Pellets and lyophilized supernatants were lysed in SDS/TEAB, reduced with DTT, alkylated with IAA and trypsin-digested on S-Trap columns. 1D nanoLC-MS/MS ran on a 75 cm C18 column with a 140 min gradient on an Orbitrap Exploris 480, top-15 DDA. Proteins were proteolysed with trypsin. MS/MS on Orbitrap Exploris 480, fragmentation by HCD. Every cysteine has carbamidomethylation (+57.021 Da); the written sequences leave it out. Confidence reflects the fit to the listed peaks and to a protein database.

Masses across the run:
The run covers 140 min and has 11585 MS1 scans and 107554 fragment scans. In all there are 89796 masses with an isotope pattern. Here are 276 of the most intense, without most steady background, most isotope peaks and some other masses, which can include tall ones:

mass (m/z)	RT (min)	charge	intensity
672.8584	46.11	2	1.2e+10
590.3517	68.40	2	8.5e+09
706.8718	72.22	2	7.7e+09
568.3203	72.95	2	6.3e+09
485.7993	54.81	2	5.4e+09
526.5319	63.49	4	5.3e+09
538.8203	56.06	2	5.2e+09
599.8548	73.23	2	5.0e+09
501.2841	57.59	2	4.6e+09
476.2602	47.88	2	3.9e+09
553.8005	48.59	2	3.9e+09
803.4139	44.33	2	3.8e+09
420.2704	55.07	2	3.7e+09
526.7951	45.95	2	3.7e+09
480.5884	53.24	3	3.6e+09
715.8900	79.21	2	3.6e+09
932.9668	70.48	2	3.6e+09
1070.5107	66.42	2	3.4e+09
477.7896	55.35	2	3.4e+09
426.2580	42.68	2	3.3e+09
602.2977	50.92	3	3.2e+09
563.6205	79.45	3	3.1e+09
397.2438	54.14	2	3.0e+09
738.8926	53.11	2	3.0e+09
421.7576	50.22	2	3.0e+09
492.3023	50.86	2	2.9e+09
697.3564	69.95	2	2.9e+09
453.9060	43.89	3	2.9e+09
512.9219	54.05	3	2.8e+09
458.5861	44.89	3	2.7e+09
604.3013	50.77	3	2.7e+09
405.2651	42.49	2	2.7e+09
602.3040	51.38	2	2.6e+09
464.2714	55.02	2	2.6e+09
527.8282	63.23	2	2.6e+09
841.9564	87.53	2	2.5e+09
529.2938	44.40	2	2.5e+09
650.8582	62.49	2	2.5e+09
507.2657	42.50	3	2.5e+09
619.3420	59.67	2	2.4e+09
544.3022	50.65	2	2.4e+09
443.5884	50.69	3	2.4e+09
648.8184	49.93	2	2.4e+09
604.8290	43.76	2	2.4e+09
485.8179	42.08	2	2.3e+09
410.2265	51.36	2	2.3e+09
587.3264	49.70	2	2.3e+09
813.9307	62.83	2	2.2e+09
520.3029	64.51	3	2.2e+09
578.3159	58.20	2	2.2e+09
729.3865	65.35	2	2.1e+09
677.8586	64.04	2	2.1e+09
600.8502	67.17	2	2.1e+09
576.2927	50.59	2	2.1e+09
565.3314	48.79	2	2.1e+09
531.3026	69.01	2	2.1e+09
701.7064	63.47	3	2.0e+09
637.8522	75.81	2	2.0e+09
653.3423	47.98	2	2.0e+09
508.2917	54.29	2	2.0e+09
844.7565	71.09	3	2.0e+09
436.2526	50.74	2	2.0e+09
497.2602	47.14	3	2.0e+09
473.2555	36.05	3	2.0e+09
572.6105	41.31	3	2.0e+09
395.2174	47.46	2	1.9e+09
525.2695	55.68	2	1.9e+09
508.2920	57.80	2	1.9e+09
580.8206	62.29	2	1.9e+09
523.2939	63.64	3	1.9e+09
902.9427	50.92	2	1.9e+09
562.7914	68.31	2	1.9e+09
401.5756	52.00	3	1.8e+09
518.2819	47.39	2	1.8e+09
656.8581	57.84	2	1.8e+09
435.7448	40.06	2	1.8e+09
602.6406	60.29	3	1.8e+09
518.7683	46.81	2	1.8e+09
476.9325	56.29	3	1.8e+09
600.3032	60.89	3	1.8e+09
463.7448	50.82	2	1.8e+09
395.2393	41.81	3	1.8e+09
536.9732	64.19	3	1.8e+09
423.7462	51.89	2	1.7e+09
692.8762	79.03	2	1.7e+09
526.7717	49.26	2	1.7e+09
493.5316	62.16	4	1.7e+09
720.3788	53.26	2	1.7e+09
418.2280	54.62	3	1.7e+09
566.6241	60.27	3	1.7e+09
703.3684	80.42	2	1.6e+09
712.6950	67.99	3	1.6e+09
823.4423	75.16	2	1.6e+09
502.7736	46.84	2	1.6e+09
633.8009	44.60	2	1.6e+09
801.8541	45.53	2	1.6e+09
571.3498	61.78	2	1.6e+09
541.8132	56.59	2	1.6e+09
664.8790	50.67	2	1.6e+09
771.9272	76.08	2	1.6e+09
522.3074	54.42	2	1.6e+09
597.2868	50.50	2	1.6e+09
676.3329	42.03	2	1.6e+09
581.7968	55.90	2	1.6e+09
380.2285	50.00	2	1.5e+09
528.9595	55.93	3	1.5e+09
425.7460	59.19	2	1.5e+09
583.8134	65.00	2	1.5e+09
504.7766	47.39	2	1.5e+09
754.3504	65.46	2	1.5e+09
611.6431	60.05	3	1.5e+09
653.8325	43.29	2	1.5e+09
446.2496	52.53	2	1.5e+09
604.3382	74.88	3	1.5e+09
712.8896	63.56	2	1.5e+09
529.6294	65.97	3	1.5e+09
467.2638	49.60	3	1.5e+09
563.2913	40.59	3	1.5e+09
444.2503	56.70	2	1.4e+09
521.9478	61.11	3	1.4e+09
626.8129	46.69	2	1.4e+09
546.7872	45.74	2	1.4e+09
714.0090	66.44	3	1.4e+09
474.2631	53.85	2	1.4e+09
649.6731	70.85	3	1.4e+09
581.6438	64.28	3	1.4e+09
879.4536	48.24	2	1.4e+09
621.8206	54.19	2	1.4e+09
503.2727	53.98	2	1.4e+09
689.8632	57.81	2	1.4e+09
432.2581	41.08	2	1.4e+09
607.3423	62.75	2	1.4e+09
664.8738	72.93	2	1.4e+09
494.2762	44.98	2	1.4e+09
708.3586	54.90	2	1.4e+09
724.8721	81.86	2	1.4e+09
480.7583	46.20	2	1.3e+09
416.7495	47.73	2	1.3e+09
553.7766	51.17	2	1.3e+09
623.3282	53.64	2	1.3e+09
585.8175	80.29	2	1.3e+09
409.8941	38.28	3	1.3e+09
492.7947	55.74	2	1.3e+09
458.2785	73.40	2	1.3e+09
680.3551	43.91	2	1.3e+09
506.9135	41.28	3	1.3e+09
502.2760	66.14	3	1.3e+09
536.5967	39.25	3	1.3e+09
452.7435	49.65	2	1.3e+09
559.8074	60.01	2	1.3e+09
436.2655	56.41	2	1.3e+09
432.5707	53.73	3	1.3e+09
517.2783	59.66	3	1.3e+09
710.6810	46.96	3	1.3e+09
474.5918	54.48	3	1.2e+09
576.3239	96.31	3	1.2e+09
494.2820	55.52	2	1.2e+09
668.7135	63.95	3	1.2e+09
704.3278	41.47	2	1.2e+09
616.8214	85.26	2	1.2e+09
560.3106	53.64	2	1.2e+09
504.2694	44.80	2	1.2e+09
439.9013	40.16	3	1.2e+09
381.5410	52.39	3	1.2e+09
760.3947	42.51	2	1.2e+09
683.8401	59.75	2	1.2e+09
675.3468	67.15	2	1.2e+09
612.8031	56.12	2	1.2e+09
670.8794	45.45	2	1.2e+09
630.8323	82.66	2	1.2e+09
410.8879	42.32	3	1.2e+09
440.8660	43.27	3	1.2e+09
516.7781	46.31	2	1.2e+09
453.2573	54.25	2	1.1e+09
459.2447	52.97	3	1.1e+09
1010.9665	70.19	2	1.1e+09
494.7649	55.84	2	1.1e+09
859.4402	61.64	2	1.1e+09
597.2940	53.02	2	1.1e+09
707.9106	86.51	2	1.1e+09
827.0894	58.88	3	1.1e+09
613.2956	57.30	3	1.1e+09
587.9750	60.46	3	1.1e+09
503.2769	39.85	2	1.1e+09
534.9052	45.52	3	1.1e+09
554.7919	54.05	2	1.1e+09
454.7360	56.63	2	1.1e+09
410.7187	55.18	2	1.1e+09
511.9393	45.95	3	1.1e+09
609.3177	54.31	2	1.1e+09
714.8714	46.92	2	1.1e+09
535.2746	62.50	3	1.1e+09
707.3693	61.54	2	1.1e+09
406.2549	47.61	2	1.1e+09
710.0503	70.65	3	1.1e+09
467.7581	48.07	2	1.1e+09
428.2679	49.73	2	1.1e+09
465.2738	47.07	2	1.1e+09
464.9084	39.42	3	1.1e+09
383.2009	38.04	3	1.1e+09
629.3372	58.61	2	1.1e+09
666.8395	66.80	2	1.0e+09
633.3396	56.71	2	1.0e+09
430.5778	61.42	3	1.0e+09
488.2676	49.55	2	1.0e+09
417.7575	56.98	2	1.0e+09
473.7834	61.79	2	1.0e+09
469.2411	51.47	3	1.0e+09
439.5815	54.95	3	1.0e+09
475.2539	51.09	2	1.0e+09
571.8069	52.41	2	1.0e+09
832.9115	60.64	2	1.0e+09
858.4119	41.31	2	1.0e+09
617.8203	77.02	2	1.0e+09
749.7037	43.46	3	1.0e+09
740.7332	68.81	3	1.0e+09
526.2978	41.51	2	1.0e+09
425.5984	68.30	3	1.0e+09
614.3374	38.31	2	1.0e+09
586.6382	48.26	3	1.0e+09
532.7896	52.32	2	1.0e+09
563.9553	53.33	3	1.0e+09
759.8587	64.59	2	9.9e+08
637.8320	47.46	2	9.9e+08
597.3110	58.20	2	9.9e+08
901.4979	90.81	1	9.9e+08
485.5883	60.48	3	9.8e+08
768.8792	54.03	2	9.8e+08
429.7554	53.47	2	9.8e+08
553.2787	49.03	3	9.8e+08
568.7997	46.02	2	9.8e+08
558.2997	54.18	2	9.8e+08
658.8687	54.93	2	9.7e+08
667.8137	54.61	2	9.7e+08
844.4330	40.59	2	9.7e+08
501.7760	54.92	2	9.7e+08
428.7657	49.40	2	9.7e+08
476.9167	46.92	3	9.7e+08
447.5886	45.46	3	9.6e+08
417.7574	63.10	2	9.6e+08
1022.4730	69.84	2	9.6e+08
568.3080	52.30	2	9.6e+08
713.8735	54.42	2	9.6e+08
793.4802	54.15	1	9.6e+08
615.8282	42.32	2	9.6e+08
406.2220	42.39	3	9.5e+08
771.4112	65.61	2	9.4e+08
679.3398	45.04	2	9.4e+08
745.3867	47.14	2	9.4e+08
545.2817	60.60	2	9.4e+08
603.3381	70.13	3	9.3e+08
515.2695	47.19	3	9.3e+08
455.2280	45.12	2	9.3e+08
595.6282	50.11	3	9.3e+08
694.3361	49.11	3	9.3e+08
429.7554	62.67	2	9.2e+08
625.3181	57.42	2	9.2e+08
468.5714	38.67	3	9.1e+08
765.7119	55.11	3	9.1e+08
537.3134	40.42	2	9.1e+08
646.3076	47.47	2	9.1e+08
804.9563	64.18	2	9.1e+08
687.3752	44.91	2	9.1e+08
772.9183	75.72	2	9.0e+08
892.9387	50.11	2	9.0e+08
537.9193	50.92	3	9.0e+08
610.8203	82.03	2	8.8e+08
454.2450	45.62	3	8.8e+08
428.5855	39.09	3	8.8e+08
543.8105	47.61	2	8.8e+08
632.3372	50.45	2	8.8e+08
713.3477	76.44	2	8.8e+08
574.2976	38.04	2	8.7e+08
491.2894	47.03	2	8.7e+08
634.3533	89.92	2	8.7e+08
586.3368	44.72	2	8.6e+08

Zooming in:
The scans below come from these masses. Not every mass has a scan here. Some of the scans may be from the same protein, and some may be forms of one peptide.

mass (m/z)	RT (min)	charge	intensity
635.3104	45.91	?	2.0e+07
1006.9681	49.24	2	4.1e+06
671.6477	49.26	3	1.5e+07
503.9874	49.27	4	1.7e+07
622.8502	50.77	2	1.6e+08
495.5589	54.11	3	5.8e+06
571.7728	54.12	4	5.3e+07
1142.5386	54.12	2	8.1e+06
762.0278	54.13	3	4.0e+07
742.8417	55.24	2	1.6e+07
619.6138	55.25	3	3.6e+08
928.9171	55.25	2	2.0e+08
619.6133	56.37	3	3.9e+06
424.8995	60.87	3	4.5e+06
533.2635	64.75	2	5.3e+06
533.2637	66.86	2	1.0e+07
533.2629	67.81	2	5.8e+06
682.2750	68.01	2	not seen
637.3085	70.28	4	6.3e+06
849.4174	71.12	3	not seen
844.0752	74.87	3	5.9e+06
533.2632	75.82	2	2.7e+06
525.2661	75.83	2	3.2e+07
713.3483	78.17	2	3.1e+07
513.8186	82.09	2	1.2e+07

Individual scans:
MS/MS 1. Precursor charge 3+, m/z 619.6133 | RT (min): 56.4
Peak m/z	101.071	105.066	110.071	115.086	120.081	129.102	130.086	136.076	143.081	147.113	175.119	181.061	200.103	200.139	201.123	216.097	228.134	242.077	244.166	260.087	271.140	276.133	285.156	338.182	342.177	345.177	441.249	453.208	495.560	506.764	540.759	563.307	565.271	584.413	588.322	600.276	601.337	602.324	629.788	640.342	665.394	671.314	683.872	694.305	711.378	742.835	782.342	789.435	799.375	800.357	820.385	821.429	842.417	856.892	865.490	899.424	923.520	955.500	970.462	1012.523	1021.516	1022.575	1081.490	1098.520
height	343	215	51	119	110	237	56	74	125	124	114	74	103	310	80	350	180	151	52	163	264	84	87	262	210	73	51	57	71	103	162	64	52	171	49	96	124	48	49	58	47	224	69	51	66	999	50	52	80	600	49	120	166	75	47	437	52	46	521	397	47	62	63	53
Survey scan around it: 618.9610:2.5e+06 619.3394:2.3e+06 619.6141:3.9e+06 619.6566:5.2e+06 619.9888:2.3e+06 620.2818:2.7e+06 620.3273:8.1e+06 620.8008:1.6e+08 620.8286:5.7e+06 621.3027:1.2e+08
Shortlist:
  GSDIPEEDRDYYLER (secure, 99%)
Protein: succinate dehydrogenase (DW712_13515, A0A3E4L2U7, Bacteroides intestinalis)
Explained peaks:
742.835  y11++
260.087  b3+
242.077  b3-H2O+
175.119  y1+
799.375  y12++
856.892  y13++
136.076  imm. Y
565.271  y8++
694.305  y10++
629.788  y9++
Probably mixed in: NIGIMAHIDAGK (2+), giving y1+ 147.113, b2+ 228.134, b3+ 285.156, y6+ 640.342, y7+ 711.378, y8+ 842.417, y9+ 955.500, y10+ 1012.523

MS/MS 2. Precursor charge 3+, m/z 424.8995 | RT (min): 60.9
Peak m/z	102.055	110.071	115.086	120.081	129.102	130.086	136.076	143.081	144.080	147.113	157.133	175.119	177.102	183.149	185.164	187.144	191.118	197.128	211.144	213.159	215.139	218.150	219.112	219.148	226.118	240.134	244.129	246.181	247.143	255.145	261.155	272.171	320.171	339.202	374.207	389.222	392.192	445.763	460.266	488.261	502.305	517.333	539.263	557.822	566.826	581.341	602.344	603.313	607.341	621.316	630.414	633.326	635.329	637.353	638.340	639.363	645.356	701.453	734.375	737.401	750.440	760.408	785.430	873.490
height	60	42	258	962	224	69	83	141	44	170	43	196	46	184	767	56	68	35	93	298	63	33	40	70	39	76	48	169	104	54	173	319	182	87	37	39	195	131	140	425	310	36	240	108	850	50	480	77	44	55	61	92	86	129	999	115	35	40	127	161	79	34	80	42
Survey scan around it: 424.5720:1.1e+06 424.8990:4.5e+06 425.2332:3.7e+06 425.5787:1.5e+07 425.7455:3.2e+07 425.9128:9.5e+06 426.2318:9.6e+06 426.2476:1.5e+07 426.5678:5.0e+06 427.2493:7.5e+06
Shortlist:
  RYPAFGN[Ammonia-loss]LVPR (favoured, 70%)
Protein: succinate dehydrogenase (DW712_13515, A0A3E4L2U7, Bacteroides intestinalis), if the peptide is right
Explained peaks:
120.081  imm. F
488.261  b4+
272.171  y2+
175.119  y1+
320.171  b2+
460.266  a4+
635.329  b5+
136.076  imm. Y
785.430  y7+
255.145  y2-NH3+
581.341  y5+

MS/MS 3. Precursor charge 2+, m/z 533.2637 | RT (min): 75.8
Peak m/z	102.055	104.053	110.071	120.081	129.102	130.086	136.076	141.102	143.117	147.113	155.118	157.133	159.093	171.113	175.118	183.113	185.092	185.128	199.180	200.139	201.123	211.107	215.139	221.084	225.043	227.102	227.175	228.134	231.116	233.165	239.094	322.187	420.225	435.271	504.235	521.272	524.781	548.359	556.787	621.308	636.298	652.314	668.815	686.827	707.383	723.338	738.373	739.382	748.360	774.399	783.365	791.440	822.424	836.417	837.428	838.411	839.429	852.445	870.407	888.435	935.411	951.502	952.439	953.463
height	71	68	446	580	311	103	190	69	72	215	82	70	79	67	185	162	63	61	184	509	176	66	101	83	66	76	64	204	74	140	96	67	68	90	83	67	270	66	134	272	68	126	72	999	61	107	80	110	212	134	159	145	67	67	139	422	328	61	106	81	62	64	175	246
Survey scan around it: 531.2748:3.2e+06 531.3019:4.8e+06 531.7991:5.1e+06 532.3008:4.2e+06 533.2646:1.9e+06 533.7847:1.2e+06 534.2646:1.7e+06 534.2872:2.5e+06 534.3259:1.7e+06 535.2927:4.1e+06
Shortlist:
  INWMM[Oxidation]NIK (probable, 95%)
  INWM[Oxidation]MNIK (outside chance, 5%)
Protein: succinate dehydrogenase (DW712_13515, A0A3E4L2U7, Bacteroides intestinalis)
Explained peaks (first sequence):
200.139  a2+
129.102  y1-H2O+
147.113  y1+
228.134  b2+
952.439  y7+
774.399  y6-CH4SO+
652.314  y5+
130.086  y1-NH3+
888.435  y7-CH4SO+
159.093  imm. W
104.053  imm. M
521.272  y4+
211.107  b2-NH3+
935.411  y7-NH3+

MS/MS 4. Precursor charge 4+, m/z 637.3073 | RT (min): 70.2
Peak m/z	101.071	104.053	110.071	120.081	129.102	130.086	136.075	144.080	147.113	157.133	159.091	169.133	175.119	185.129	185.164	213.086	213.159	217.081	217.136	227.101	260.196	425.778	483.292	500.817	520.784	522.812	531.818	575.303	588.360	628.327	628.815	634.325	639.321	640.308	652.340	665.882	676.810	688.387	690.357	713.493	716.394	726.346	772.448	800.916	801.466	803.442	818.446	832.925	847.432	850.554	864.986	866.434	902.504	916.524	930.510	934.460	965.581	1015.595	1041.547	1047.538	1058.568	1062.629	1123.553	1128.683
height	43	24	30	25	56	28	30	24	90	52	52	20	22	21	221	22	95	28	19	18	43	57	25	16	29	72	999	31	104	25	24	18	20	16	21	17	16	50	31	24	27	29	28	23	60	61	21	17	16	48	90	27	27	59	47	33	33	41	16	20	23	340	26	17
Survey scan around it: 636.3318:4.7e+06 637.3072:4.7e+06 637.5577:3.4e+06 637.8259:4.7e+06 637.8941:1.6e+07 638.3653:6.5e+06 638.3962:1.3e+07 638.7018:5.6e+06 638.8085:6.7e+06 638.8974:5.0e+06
Shortlist:
  GAWM[Oxidation]ANPAMVQIHPTCIPVHGDK (uncertain, 55%)
  GAWMANPAM[Oxidation]VQIHPTCIPVHGDK (outside chance, 5%)
Protein: succinate dehydrogenase (DW712_13515, A0A3E4L2U7, Bacteroides intestinalis), if the peptide is right
Explained peaks (first sequence):
147.113  y1+
129.102  y1-H2O+
159.091  imm. W
101.071  a2+
110.071  imm. H
130.086  y1-NH3+
866.434  y15++
1123.553  y10+
104.053  imm. M
800.916  y14++
652.340  y6+
634.325  y6-H2O+
Probably mixed in: VLPDHNLLLIK (2+), giving b2+ 213.159, y2+ 260.196, y6+ 713.493, y7+ 850.554, b8+ 902.504, y8+ 965.581, b9+ 1015.595, y9+ 1062.629

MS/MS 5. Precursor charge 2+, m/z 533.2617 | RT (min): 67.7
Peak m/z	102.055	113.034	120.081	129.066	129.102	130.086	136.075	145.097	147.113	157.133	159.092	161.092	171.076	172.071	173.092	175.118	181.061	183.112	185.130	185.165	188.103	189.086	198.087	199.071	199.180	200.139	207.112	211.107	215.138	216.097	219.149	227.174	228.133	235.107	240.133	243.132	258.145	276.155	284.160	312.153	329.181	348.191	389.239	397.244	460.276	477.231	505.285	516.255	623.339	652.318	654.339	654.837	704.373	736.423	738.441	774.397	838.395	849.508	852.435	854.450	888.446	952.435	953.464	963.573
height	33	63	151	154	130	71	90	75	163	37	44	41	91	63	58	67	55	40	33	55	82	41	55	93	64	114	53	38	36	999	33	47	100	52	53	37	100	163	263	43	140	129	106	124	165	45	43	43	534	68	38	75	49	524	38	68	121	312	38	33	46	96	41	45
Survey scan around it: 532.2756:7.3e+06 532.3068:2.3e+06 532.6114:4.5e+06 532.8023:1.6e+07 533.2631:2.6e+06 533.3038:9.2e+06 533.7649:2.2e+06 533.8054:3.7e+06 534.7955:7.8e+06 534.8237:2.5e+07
The same precursor as scan 3, but 8 min earlier. A modification may sit on another residue here, which would move the fragments between the two sites. Recurring here: scan 3's b2+, y1+, y5+ and y7+.
Shortlist:
  INWM[Oxidation]MNIK (favoured, 80%)
  INWMM[Oxidation]NIK (outside chance, 5%)
Protein: succinate dehydrogenase (DW712_13515, A0A3E4L2U7, Bacteroides intestinalis)
Explained peaks (first sequence):
147.113  y1+
129.102  y1-H2O+
838.395  y6+
200.139  a2+
228.133  b2+
952.435  y7+
130.086  y1-NH3+
774.397  y6-CH4SO+
652.318  y5+
159.092  imm. W
505.285  y4+
211.107  b2-NH3+
Probably mixed in: TNILYAIEK (2+), giving b2+ 216.097, y2+ 276.155, b3+ 329.181, y3+ 389.239, y4+ 460.276, y5+ 623.339, y6+ 736.423, y7+ 849.508

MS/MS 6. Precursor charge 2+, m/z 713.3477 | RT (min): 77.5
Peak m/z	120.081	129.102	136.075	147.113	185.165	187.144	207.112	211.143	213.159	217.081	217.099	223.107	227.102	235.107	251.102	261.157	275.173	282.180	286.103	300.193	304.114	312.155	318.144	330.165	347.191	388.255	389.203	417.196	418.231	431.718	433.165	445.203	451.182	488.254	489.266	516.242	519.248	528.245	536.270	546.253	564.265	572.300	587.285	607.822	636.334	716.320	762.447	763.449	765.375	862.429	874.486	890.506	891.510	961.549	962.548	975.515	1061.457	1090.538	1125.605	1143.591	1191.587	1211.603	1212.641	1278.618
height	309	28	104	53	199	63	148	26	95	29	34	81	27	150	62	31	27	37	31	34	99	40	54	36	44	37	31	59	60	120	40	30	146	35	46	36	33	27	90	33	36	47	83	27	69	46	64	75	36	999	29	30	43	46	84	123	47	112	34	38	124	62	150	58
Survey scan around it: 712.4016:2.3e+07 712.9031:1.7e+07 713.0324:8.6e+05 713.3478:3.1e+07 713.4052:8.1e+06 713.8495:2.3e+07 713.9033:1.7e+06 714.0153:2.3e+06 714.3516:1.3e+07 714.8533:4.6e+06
Shortlist:
  FSTDLPEFAAAEK (secure, 99%)
Protein: succinate dehydrogenase (DW712_13515, A0A3E4L2U7, Bacteroides intestinalis)
Explained peaks:
862.429  y8+
120.081  imm. F
235.107  b2+
207.112  a2+
451.182  b4+
1191.587  y11+
975.515  y9+
431.718  y8++
1090.538  y10+
304.114  internal STD
536.270  a5+
587.285  internal PEFAAA
636.334  y6+
418.231  y4+
417.196  internal STDL
1278.618  y12+
318.144  b3-H2O+
147.113  y1+
489.266  y5+
347.191  y3+
765.375  y7+
330.165  y3-NH3+
516.242  internal PEFAA
564.265  b5+
217.099  b2-H2O+
546.253  b5-H2O+
286.103  internal STD-H2O
217.081  internal TD
129.102  y1-H2O+
227.102  internal PE
211.143  internal LP
Probably mixed in: LVSYAQGFAVLQK (2+), giving b2+ 213.159, y2+ 275.173, b3+ 300.193, y3+ 388.255, y7+ 762.447, y8+ 890.506, y9+ 961.549

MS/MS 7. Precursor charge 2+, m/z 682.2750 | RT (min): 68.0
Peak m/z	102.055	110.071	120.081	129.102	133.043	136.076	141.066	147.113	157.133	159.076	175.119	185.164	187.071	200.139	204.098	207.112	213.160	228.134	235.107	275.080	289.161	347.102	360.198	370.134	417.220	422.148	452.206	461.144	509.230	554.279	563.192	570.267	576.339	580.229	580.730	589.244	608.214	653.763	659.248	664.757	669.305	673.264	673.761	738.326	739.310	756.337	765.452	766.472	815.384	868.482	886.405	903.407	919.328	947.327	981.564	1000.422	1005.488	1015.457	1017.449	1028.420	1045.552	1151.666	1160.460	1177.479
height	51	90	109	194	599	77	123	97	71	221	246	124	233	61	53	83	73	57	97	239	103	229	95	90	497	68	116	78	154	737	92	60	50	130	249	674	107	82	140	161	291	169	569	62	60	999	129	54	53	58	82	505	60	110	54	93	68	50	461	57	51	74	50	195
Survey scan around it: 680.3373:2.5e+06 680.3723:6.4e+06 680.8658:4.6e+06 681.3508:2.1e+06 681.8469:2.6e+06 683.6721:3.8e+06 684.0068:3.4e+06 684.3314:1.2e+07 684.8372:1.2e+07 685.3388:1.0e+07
Shortlist:
  GECNFSDHGANR (secure, 99%)
Protein: succinate dehydrogenase (DW712_13515, A0A3E4L2U7, Bacteroides intestinalis)
Explained peaks:
756.337  y7+
554.279  y5+
589.244  y10++
133.043  imm. C(cam)
673.761  precursor-NH3++
903.407  y8+
417.220  y4+
1017.449  y9+
669.305  y6+
580.730  y10-NH3++
175.119  y1+
275.080  internal CN
187.071  b2+
347.102  b3+
159.076  a2+
1177.479  y10+
673.264  precursor-H2O++
509.230  y9++
452.206  y8++
947.327  b8+
120.081  imm. F
608.214  b5+
289.161  y2+
235.107  internal FS
360.198  y3+
1000.422  y9-NH3+
110.071  imm. H
207.112  internal FS-CO
653.763  y11++
461.144  b4+
422.148  internal CNF
738.326  y7-H2O+
739.310  y7-NH3+
102.055  imm. E
1160.460  y10-NH3+

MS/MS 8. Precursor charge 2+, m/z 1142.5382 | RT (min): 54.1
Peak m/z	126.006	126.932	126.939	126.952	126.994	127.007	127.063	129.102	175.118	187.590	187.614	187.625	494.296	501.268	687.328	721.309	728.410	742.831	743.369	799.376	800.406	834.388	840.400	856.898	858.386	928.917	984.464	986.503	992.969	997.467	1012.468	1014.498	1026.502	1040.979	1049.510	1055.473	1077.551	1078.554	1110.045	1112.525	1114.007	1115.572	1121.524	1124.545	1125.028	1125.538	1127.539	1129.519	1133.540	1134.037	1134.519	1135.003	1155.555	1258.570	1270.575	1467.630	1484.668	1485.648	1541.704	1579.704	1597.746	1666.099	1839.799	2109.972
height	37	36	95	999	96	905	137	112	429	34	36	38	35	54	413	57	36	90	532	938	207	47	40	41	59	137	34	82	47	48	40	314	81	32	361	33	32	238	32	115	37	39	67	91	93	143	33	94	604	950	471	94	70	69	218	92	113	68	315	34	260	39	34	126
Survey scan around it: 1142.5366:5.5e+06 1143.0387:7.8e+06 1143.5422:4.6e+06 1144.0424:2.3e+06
Compared with scan 1, the neutral mass is about 427.24 Da heavier. Shared peaks include that scan's y1+, y11++, y12++ and y13++. Shifted by that mass: scan 1's b3+ to 687.328 (b7+ here).
Shortlist:
  GEIKGSDIPEEDRDYYLER (secure, 99%)
Protein: succinate dehydrogenase (DW712_13515, A0A3E4L2U7, Bacteroides intestinalis)
Explained peaks:
1134.037  precursor-NH3++
799.376  y12++
1133.540  precursor-H2O++
743.369  y5+
175.118  y1+
687.328  b7+
1049.510  y17++
1541.704  b14+
1014.498  y7+
1597.746  y12+
1270.575  b12+
800.406  b8+
928.917  y15++
2109.972  b18+
1484.668  y11+
1129.519  y8+
1467.630  y11-NH3+
742.831  y11++
1026.502  b10+
1155.555  b11+
1258.570  y9+
858.386  y6+
997.467  y7-NH3+
992.969  y16++
856.898  y13++
840.400  y6-H2O+
984.464  y16-NH3++
1839.799  y15-NH3+
1055.473  b18++
1040.979  y17-NH3++

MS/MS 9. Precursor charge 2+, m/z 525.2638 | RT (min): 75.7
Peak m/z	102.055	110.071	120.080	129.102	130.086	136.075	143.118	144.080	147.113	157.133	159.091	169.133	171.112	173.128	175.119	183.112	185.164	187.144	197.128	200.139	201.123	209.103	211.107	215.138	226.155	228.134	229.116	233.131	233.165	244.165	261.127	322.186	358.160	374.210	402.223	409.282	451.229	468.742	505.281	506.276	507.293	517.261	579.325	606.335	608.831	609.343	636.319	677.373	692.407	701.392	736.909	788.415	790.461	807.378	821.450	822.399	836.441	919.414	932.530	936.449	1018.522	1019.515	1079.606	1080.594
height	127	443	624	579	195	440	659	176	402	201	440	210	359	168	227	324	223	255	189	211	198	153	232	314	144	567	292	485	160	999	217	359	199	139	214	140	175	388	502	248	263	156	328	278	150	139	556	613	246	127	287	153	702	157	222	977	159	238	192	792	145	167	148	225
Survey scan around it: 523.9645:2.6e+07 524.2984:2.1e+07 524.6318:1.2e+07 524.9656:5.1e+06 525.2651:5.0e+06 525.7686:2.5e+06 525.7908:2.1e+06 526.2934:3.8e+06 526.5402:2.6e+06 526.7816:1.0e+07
Relative to scan 3, the neutral mass is about 16.00 Da lighter. Shared peaks include that scan's b2+ and y1+. Moved by the same mass: that scan's y4+ to 505.281, y5+ to 636.319, y7+ to 936.449.
Shortlist:
  INWMMNIK (probable, 90%)
Protein: succinate dehydrogenase (DW712_13515, A0A3E4L2U7, Bacteroides intestinalis)
Explained peaks:
822.399  y6+
936.449  y7+
129.102  y1-H2O+
228.134  b2+
636.319  y5+
505.281  y4+
159.091  imm. W
147.113  y1+
919.414  y7-NH3+
211.107  b2-NH3+
200.139  a2+
130.086  y1-NH3+

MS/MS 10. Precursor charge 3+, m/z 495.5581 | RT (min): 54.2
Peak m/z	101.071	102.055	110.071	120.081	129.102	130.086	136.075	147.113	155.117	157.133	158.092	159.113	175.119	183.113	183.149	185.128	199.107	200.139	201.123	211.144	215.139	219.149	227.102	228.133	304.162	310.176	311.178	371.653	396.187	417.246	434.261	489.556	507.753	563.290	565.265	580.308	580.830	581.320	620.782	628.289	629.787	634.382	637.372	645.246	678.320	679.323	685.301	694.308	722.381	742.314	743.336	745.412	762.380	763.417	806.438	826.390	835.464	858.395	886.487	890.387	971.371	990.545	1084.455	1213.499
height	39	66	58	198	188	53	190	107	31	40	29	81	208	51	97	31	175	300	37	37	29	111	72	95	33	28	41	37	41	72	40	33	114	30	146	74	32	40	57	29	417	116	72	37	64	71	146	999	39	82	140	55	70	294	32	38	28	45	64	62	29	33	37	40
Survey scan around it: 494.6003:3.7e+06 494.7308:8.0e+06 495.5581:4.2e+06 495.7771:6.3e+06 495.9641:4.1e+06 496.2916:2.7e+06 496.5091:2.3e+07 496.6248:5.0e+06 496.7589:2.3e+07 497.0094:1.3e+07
Against scan 1, the neutral mass is about 372.17 Da lighter. Recurring here: scan 1's y1+, y8++, y9++ and y10++.
Shortlist:
  PEEDRDYYLER (secure, 99%)
Protein: succinate dehydrogenase (DW712_13515, A0A3E4L2U7, Bacteroides intestinalis)
Explained peaks:
694.308  y10++
629.787  y9++
175.119  y1+
136.075  imm. Y
199.107  a2+
565.265  y8++
685.301  y10-H2O++
507.753  y7++
580.308  y4+
227.102  b2+
417.246  y3+
102.055  imm. E
620.782  y9-H2O++
858.395  y6+
371.653  b6++
304.162  y2+
489.556  precursor-H2O+++
158.092  y1-NH3+

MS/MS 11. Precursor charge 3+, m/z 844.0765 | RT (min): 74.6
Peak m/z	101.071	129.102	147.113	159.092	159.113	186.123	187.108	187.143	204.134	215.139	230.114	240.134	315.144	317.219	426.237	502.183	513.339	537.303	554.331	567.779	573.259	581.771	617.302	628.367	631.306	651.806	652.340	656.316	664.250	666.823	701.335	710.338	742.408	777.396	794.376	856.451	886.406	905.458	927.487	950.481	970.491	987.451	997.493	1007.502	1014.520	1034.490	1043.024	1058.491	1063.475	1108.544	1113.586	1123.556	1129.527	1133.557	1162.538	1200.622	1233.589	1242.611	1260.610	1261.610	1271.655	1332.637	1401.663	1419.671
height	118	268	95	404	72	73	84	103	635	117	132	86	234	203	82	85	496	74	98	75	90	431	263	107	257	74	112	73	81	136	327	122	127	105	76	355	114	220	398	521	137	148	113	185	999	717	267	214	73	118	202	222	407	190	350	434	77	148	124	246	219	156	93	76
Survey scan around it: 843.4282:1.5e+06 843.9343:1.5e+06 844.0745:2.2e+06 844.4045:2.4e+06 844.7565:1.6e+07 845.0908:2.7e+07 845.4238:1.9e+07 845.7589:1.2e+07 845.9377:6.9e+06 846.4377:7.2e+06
Shortlist:
  GAWMANPAMVQIHPTCIPVHGDK (probable, 85%)
Protein: succinate dehydrogenase (DW712_13515, A0A3E4L2U7, Bacteroides intestinalis)
Explained peaks:
950.481  y17++
159.092  imm. W
129.102  y1-H2O+
1043.024  y19++
315.144  b3+
1123.556  y10+
1007.502  y18++
1242.611  y11-H2O+
1260.610  y11+
1108.544  y20++
101.071  a2+
652.340  y6+
147.113  y1+
794.376  b15-H2O++
Probably mixed in: VGDNYDKIEQVASVSANNDPVIGK (3+), giving y2+ 204.134, y3+ 317.219, y5+ 513.339, y6+ 628.367, y7+ 742.408, y8+ 856.451, y9+ 927.487, y10+ 1014.520, y11+ 1113.586, b10+ 1162.538, y12+ 1200.622, b11+ 1261.610, y13+ 1271.655, b12+ 1332.637, b13+ 1419.671

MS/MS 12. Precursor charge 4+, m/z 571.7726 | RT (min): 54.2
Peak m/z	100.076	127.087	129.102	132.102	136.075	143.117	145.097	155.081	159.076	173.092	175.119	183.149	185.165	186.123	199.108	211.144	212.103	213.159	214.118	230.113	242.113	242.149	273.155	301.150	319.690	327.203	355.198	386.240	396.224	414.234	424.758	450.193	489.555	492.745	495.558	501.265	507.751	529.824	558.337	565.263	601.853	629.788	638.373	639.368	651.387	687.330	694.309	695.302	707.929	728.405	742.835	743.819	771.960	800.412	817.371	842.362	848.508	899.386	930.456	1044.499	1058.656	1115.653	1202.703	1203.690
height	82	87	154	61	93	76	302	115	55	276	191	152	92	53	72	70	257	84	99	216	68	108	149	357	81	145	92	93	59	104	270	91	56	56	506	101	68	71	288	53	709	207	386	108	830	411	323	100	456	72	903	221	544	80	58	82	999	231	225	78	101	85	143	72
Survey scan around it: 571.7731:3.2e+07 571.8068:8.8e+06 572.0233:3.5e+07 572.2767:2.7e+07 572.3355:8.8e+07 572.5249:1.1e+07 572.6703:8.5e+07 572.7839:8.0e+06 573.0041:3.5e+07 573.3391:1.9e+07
Same neutral mass as scan 8, at another charge and at about the same time. The peaks in common include scan 8's b7+, b8+, y1+ and y11++.
Shortlist:
  GEIKGSDIPEEDRDYYLER (probable, 90%)
Protein: succinate dehydrogenase (DW712_13515, A0A3E4L2U7, Bacteroides intestinalis)
Explained peaks:
742.835  y11++
495.558  y11+++
687.330  b7+
694.309  y10++
629.788  y9++
175.119  y1+
273.155  internal KGS
386.240  internal IKGS
136.075  imm. Y
800.412  b8+
507.751  y7++
159.076  a2+
565.263  y8++
Probably mixed in: ATGAIVSGPIPLPTHKR (3+), giving b2+ 173.092, b3+ 230.113, b4+ 301.150, b5+ 414.234, y5+ 638.373, y7+ 848.508, y11+ 1202.703

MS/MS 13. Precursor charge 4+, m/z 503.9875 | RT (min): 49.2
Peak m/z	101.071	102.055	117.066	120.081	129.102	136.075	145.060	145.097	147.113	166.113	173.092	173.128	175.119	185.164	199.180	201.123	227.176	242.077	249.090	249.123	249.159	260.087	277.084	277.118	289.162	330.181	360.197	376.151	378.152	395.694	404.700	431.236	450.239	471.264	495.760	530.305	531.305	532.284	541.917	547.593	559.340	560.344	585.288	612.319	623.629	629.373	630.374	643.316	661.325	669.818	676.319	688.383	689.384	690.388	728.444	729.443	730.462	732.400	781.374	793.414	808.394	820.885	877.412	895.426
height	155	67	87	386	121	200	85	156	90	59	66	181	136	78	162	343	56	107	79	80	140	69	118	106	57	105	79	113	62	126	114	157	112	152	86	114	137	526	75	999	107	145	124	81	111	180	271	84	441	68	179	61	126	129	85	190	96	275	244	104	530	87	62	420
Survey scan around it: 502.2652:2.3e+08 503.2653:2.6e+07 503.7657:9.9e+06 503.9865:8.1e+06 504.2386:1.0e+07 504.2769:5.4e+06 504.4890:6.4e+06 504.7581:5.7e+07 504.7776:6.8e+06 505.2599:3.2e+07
Compared with scan 1, this peptide measures about 156.10 Da heavier. The peaks in common include that scan's b3+ and y1+. Moved by the same mass, divided by the ion's charge: that scan's y8++ to 643.316 (y9++ here), y11++ to 820.885 (y12++ here).
Shortlist:
  GSDIPEEDRDYYLERR (probable, 90%)
Protein: succinate dehydrogenase (DW712_13515, A0A3E4L2U7, Bacteroides intestinalis)
Explained peaks:
547.593  y12+++
136.075  imm. Y
175.119  y1+
585.288  y13+++
450.239  y6++
623.629  y14+++
242.077  b3-H2O+
117.066  a2+
820.885  y12++
145.060  b2+
643.316  y9++
360.197  y5-NH3++
260.087  b3+
102.055  imm. E
166.113  y2++
Probably mixed in: LSFETAANR (2+), giving b2+ 201.123, y2+ 289.162, y4+ 431.236, y5+ 532.284, y6+ 661.325, y7+ 808.394, y8+ 895.426

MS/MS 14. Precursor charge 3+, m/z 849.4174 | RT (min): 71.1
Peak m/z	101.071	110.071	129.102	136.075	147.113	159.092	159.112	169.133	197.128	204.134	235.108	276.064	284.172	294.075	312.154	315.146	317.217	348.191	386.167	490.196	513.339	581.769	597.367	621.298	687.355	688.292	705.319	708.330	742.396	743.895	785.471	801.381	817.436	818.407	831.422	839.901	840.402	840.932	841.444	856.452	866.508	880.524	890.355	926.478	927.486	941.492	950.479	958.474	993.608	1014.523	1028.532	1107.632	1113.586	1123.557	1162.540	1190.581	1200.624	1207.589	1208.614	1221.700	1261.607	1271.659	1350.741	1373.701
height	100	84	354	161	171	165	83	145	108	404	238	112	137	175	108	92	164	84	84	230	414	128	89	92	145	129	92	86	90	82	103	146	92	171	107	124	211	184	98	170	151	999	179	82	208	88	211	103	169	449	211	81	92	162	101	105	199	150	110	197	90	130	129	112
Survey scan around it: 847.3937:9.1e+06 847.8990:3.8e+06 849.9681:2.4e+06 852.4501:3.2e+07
Shortlist:
  GAWM[Oxidation]ANPAMVQIHPTCIPVHGDK (uncertain, 45%)
  GAWMANPAM[Oxidation]VQIHPTCIPVHGDK (outside chance, 10%)
Protein: succinate dehydrogenase (DW712_13515, A0A3E4L2U7, Bacteroides intestinalis), if the peptide is right
Explained peaks (first sequence):
129.102  y1-H2O+
950.479  y17++
147.113  y1+
159.092  imm. W
1123.557  y10+
687.355  y12++
1373.701  y12+
101.071  a2+
315.146  b3+
110.071  imm. H
Probably mixed in: YALENNLPSVTLVHK (2+), giving b2+ 235.108, y2+ 284.172, b3+ 348.191, b6+ 705.319, b7+ 818.407, y8+ 880.524, y9+ 993.608, y11+ 1221.700, y12+ 1350.741

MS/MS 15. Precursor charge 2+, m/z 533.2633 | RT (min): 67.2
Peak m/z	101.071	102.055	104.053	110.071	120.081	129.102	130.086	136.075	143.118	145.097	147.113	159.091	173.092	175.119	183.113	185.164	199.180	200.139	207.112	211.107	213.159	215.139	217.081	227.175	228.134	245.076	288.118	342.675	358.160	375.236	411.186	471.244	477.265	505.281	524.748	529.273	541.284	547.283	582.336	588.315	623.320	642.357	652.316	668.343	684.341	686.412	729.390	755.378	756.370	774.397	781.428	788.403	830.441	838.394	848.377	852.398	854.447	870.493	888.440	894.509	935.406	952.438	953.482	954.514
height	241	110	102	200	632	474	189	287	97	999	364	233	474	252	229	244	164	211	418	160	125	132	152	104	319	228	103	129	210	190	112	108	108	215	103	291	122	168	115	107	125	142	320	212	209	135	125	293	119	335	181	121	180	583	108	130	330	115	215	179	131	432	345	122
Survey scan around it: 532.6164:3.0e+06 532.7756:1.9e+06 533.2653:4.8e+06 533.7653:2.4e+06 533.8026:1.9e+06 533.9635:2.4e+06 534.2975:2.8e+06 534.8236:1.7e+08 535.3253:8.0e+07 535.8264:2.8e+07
Same precursor as scan 3, but 9 min earlier. A modification may sit on another residue here, which would move the fragments between the two sites. Shared peaks include scan 3's b2+, y1+, y5+ and y7+.
Shortlist:
  INWM[Oxidation]MNIK (probable, 95%)
Protein: succinate dehydrogenase (DW712_13515, A0A3E4L2U7, Bacteroides intestinalis)
Explained peaks:
838.394  y6+
129.102  y1-H2O+
952.438  y7+
147.113  y1+
774.397  y6-CH4SO+
652.316  y5+
228.134  b2+
159.091  imm. W
888.440  y7-CH4SO+
505.281  y4+
200.139  a2+
130.086  y1-NH3+
211.107  b2-NH3+
935.406  y7-NH3+
411.186  y6-NH3++
588.315  y5-CH4SO+
524.748  precursor-NH3++
104.053  imm. M

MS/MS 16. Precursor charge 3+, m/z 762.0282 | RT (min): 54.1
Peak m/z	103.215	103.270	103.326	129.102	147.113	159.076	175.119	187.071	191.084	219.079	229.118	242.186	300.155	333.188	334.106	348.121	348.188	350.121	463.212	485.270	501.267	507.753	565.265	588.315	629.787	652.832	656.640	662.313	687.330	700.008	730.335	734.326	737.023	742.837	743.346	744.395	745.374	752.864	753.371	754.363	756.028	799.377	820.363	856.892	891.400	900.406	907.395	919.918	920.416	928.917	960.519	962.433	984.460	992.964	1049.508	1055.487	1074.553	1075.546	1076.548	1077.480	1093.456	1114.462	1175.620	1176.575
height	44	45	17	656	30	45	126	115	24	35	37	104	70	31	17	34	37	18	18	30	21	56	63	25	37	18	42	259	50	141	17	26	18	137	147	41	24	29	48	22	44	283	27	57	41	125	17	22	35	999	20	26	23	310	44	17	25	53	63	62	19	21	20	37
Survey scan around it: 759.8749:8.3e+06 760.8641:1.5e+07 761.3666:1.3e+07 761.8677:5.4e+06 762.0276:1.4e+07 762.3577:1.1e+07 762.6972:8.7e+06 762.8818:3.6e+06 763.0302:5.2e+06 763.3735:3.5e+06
Same neutral mass as scan 8, in a different charge state and at about the same time. Shared peaks include that scan's b18++, y1+, y11++, y12++, y13++, y15++, y16++ and y17++.
Shortlist:
  GEIKGSDIPEEDRDYYLER (secure, 99%)
Protein: succinate dehydrogenase (DW712_13515, A0A3E4L2U7, Bacteroides intestinalis)
Explained peaks:
928.917  y15++
992.964  y16++
799.377  y12++
662.313  y16+++
700.008  y17+++
742.837  y11++
175.119  y1+
900.406  y14++
187.071  b2+
242.186  internal IK
300.155  b3+
565.265  y8++
856.892  y13++
507.753  y7++
687.330  b7+
159.076  a2+
1049.508  y17++
756.028  precursor-H2O+++
891.400  y14-H2O++
629.787  y9++
229.118  internal DI
920.416  y15-H2O++ isotope
485.270  b5+
734.326  y11-NH3++
984.460  y16-NH3++
919.918  y15-H2O++
1055.487  b18++

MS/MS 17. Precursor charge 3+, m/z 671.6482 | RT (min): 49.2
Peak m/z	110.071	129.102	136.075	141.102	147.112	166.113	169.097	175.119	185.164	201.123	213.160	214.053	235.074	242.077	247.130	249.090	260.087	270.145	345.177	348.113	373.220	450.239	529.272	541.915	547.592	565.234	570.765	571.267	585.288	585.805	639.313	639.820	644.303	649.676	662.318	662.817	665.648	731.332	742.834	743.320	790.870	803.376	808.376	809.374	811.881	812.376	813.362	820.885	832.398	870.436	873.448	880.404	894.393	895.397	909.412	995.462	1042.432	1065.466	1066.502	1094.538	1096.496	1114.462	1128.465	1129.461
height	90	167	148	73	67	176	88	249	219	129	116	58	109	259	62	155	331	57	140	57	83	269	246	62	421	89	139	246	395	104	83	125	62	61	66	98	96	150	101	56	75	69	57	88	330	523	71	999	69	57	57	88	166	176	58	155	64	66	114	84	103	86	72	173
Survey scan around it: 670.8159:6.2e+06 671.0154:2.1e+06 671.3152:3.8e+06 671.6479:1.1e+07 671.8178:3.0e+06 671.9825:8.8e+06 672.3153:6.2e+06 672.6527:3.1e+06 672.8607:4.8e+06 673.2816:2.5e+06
The same neutral mass as scan 13, at another charge and at about the same time. Shared peaks include that scan's b3+, y1+, y2++, y6++, y12++ and y13+++.
Shortlist:
  GSDIPEEDRDYYLERR (probable, 90%)
Protein: succinate dehydrogenase (DW712_13515, A0A3E4L2U7, Bacteroides intestinalis)
Explained peaks:
820.885  y12++
812.376  y12-NH3++
585.288  y13+++
260.087  b3+
811.881  y12-H2O++
450.239  y6++
242.077  b3-H2O+
175.119  y1+
166.113  y2++
136.075  imm. Y
585.805  y8++
665.648  precursor-H2O+++
1114.462  b10+
Probably mixed in: VLSM[Oxidation]YSDPEQR (2+), giving b2+ 213.160, y4+ 529.272, y5+ 644.303, y6+ 731.332, y7+ 894.393, y9+ 1128.465

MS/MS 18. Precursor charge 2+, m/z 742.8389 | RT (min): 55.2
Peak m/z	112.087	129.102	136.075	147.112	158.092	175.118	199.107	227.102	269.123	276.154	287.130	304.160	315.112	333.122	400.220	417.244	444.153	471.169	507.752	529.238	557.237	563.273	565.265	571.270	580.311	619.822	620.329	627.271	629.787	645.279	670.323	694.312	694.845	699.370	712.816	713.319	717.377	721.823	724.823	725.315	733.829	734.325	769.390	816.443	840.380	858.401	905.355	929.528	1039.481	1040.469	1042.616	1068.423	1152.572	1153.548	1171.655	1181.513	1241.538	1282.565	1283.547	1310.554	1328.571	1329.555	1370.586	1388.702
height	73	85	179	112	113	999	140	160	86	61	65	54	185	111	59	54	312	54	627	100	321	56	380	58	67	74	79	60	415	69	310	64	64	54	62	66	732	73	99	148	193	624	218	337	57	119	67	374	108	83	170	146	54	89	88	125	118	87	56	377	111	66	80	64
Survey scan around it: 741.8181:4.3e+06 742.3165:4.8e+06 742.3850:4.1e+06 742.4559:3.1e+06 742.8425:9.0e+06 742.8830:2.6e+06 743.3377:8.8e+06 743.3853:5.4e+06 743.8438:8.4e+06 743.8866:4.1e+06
Same neutral mass as scan 10, in a different charge state. The peaks in common include scan 10's y2+, y3+, y4+, y6+, y7++, y8++, y9++ and y10++.
Shortlist:
  PEEDRDYYLER (secure, 99%)
Protein: succinate dehydrogenase (DW712_13515, A0A3E4L2U7, Bacteroides intestinalis)
Explained peaks:
175.118  y1+
507.752  y7++
734.325  precursor-NH3++
629.787  y9++
565.265  y8++
1310.554  b10+
733.829  precursor-H2O++
136.075  imm. Y
227.102  b2+
1068.423  b8+
199.107  a2+
1181.513  b9+
858.401  y6+
1241.538  y9-NH3+
158.092  y1-NH3+
1370.586  y10-NH3+
112.087  imm. R-NH3
580.311  y4+
905.355  b7+
287.130  y2-NH3+
694.312  y10++
627.271  b5+
400.220  y3-NH3+
840.380  y6-H2O+
563.273  y4-NH3+
471.169  b4+
304.160  y2+
417.244  y3+

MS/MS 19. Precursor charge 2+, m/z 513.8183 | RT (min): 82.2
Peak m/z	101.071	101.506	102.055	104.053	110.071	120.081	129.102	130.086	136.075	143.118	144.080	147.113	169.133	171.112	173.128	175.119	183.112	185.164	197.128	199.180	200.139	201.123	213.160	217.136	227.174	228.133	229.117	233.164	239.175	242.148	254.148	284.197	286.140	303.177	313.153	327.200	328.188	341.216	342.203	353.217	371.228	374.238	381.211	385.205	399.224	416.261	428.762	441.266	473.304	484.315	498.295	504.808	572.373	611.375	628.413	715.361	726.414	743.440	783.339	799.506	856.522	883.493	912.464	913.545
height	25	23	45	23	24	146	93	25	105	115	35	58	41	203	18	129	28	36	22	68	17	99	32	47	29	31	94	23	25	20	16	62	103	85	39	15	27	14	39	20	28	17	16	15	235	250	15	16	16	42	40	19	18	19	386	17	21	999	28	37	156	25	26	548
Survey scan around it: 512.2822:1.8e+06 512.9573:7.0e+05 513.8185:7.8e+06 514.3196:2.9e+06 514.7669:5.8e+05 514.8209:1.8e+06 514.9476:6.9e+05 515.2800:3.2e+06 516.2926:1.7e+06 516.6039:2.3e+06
Shortlist:
  LGLDIVLQR (uncertain, 50%)
  LGIDIVLQR (uncertain, 50%)
Protein: succinate dehydrogenase (DW712_13515, A0A3E4L2U7, Bacteroides intestinalis)
Explained peaks (first sequence):
743.440  y6+
913.545  y8+
628.413  y5+
416.261  y3+
399.224  b4+
171.112  b2+
856.522  y7+
175.119  y1+
143.118  a2+
286.140  internal GLD
201.123  internal LD-CO
229.117  internal LD
303.177  y2+
284.197  b3+
342.203  internal LDI
185.164  internal IV-CO
213.160  internal IV
371.228  a4+
328.188  internal DIV
101.071  imm. Q
726.414  y6-NH3+
242.148  internal LQ
611.375  b6+
504.808  precursor-H2O++
381.211  b4-H2O+
428.762  y7++
341.216  internal VLQ

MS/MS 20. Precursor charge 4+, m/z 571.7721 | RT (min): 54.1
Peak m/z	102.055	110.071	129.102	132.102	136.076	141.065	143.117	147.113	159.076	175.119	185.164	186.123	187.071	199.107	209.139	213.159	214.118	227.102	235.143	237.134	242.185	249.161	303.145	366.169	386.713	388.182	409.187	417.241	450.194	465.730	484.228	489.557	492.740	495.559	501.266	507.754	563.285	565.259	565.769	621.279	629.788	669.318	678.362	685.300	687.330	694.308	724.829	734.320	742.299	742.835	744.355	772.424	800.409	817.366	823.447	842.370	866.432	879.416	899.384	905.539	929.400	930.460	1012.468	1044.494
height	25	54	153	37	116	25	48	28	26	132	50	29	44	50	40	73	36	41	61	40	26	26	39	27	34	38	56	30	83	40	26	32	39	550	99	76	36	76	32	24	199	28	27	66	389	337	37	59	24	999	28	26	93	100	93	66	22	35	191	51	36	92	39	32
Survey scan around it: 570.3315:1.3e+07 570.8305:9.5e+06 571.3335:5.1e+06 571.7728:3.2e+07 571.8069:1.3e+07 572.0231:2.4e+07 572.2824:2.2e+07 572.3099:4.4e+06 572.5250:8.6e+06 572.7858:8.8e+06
The same precursor as scan 12 and at about the same time. The peaks in common include scan 12's b7+, b8+, y1+, y7++, y9++, y10++, y11++ and y11+++.
Shortlist:
  GEIKGSDIPEEDRDYYLER (secure, 99%)
Protein: succinate dehydrogenase (DW712_13515, A0A3E4L2U7, Bacteroides intestinalis)
Explained peaks:
742.835  y11++
495.559  y11+++
687.330  b7+
694.308  y10++
629.788  y9++
175.119  y1+
136.076  imm. Y
800.409  b8+
507.754  y7++
685.300  y10-H2O++
734.320  y11-NH3++
199.107  internal PE-CO
187.071  b2+
227.102  internal PE
388.182  internal KGSD
563.285  y4-NH3+
417.241  y3+
186.123  internal KG
669.318  b7-H2O+
159.076  a2+
772.424  a8+
242.185  internal IK
102.055  imm. E
621.279  y9-NH3++
742.299  internal PEEDRD

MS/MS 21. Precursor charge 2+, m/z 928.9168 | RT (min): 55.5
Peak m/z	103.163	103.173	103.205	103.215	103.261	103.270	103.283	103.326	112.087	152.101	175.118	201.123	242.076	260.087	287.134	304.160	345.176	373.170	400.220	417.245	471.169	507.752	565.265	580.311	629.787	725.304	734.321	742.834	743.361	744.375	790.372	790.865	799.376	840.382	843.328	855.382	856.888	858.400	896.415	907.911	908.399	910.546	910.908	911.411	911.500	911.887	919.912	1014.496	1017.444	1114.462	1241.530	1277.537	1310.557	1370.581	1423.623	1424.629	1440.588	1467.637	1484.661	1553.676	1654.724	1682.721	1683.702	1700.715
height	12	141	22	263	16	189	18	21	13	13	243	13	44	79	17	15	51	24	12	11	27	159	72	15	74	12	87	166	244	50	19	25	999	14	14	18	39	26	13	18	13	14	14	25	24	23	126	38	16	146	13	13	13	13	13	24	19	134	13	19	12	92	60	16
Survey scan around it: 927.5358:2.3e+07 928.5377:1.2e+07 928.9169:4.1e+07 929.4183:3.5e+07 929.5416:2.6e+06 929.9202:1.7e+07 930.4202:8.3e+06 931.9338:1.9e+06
Same neutral mass as scan 1, in a different charge state. The peaks in common include scan 1's b3+, y1+, y8++, y9++, y11++, y12++ and y13++.
Shortlist:
  GSDIPEEDRDYYLER (secure, 99%)
Protein: succinate dehydrogenase (DW712_13515, A0A3E4L2U7, Bacteroides intestinalis)
Explained peaks:
799.376  y12++
175.118  y1+
742.834  y11++
507.752  y7++
1114.462  b10+
1467.637  y11-NH3+
919.912  precursor-H2O++
1682.721  b14+
734.321  y11-NH3++
260.087  b3+
629.787  y9++
565.265  y8++
345.176  a4+
242.076  b3-H2O+
856.888  y13++
1014.496  y7+
471.169  internal PEED
858.400  y6+
790.865  y12-NH3++
373.170  b4+
1440.588  b12+
1553.676  b13+
790.372  y12-H2O++
287.134  y2-NH3+
304.160  y2+
580.311  y4+
843.328  b8+
840.382  y6-H2O+
1241.530  y9-NH3+
1370.581  y10-NH3+
1484.661  y11+
112.087  imm. R-NH3
400.220  y3-NH3+
1654.724  a14+
417.245  y3+

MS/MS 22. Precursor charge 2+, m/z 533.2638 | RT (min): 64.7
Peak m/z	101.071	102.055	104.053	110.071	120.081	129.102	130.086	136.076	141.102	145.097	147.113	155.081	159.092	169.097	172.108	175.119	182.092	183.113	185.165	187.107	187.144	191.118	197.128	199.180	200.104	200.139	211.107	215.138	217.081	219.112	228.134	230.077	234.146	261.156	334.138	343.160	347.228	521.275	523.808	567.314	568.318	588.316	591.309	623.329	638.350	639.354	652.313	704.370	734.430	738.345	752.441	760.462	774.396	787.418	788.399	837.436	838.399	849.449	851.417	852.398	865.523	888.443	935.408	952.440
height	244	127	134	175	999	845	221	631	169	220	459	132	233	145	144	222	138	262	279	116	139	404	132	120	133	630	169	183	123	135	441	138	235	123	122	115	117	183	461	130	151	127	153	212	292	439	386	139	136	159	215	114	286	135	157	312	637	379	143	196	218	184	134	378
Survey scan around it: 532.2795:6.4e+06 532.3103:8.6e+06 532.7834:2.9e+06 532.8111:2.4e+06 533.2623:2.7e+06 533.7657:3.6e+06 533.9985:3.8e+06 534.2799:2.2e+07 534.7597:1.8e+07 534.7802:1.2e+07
The same precursor as scan 3, but 11 min earlier. Recurring here: scan 3's b2+, y1+, y4+, y5+ and y7+.
Shortlist:
  INWMM[Oxidation]NIK (secure, 98%)
Protein: succinate dehydrogenase (DW712_13515, A0A3E4L2U7, Bacteroides intestinalis)
Explained peaks:
129.102  y1-H2O+
838.399  y6+
200.139  a2+
147.113  y1+
228.134  b2+
652.313  y5+
952.440  y7+
774.396  y6-CH4SO+
159.092  imm. W
130.086  y1-NH3+
888.443  y7-CH4SO+
521.275  y4+
211.107  b2-NH3+
104.053  imm. M
935.408  y7-NH3+
588.316  y5-CH4SO+

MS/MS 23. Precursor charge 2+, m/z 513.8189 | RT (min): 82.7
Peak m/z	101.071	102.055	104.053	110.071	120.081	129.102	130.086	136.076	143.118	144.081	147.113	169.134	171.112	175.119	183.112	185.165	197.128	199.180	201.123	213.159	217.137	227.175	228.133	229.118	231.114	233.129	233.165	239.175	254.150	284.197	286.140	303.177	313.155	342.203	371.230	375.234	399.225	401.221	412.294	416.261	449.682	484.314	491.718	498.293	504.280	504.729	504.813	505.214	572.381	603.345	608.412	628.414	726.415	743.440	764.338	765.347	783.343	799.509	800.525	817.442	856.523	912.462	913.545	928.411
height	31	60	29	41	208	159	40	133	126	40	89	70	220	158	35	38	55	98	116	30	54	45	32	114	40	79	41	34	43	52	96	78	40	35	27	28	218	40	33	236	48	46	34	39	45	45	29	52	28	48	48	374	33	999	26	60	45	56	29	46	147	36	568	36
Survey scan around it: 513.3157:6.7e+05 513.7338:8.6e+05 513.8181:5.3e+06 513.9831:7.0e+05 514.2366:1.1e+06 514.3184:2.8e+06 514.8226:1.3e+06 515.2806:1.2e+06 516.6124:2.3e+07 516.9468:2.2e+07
Shortlist:
  LGLDIVLQR (uncertain, 50%)
  LGIDIVLQR (uncertain, 50%)
Protein: succinate dehydrogenase (DW712_13515, A0A3E4L2U7, Bacteroides intestinalis)
Explained peaks (first sequence):
743.440  y6+
913.545  y8+
628.414  y5+
416.261  y3+
171.112  b2+
399.225  b4+
175.119  y1+
856.523  y7+
143.118  a2+
201.123  internal LD-CO
229.118  internal LD
286.140  internal GLD
303.177  y2+
284.197  b3+
185.165  internal IV-CO
342.203  internal LDI
726.415  y6-NH3+
101.071  imm. Q
213.159  internal IV
504.813  precursor-H2O++
371.230  a4+

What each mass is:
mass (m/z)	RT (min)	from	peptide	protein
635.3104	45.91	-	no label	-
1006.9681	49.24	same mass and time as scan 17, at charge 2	GSDIPEEDRDYYLERR	succinate dehydrogenase (A0A3E4L2U7)
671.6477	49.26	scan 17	GSDIPEEDRDYYLERR	succinate dehydrogenase (A0A3E4L2U7)
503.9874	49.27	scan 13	GSDIPEEDRDYYLERR	succinate dehydrogenase (A0A3E4L2U7)
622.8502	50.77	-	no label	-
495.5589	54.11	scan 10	PEEDRDYYLER	succinate dehydrogenase (A0A3E4L2U7)
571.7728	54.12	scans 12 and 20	GEIKGSDIPEEDRDYYLER	succinate dehydrogenase (A0A3E4L2U7)
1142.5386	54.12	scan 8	GEIKGSDIPEEDRDYYLER	succinate dehydrogenase (A0A3E4L2U7)
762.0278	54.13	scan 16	GEIKGSDIPEEDRDYYLER	succinate dehydrogenase (A0A3E4L2U7)
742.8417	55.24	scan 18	PEEDRDYYLER	succinate dehydrogenase (A0A3E4L2U7)
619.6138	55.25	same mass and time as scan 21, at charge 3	GSDIPEEDRDYYLER	succinate dehydrogenase (A0A3E4L2U7)
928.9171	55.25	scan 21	GSDIPEEDRDYYLER	succinate dehydrogenase (A0A3E4L2U7)
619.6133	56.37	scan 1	GSDIPEEDRDYYLER	succinate dehydrogenase (A0A3E4L2U7)
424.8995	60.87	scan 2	RYPAFGN[Ammonia-loss]LVPR (uncertain)	succinate dehydrogenase (A0A3E4L2U7), if the peptide is right
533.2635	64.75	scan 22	INWMM[Oxidation]NIK	succinate dehydrogenase (A0A3E4L2U7)
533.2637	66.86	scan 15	INWM[Oxidation]MNIK	succinate dehydrogenase (A0A3E4L2U7)
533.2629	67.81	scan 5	INWM[Oxidation]MNIK (site uncertain)	succinate dehydrogenase (A0A3E4L2U7)
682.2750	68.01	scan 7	GECNFSDHGANR	succinate dehydrogenase (A0A3E4L2U7)
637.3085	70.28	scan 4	GAWM[Oxidation]ANPAMVQIHPTCIPVHGDK (uncertain)	succinate dehydrogenase (A0A3E4L2U7), if the peptide is right
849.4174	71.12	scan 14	GAWM[Oxidation]ANPAMVQIHPTCIPVHGDK (only a guess)	succinate dehydrogenase (A0A3E4L2U7), if the peptide is right
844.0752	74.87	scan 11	GAWMANPAMVQIHPTCIPVHGDK	succinate dehydrogenase (A0A3E4L2U7)
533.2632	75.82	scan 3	INWMM[Oxidation]NIK (site uncertain)	succinate dehydrogenase (A0A3E4L2U7)
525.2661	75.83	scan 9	INWMMNIK	succinate dehydrogenase (A0A3E4L2U7)
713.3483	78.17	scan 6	FSTDLPEFAAAEK	succinate dehydrogenase (A0A3E4L2U7)
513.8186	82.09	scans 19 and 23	LGLDIVLQR (I or L uncertain)	succinate dehydrogenase (A0A3E4L2U7)

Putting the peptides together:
- Scans 1, 3, 5, 6, 7, 8, 9, 10, 11, 12, 13, 15, 16, 17, 18, 19, 20, 21, 22 and 23: 9 peptides of succinate dehydrogenase (DW712_13515, A0A3E4L2U7, Bacteroides intestinalis). These scans cover residues 255-277, 309-328, 373-381, 443-454, 488-500 and 506-513 of its 659 residues. Scans 2, 4 and 14 may belong here too.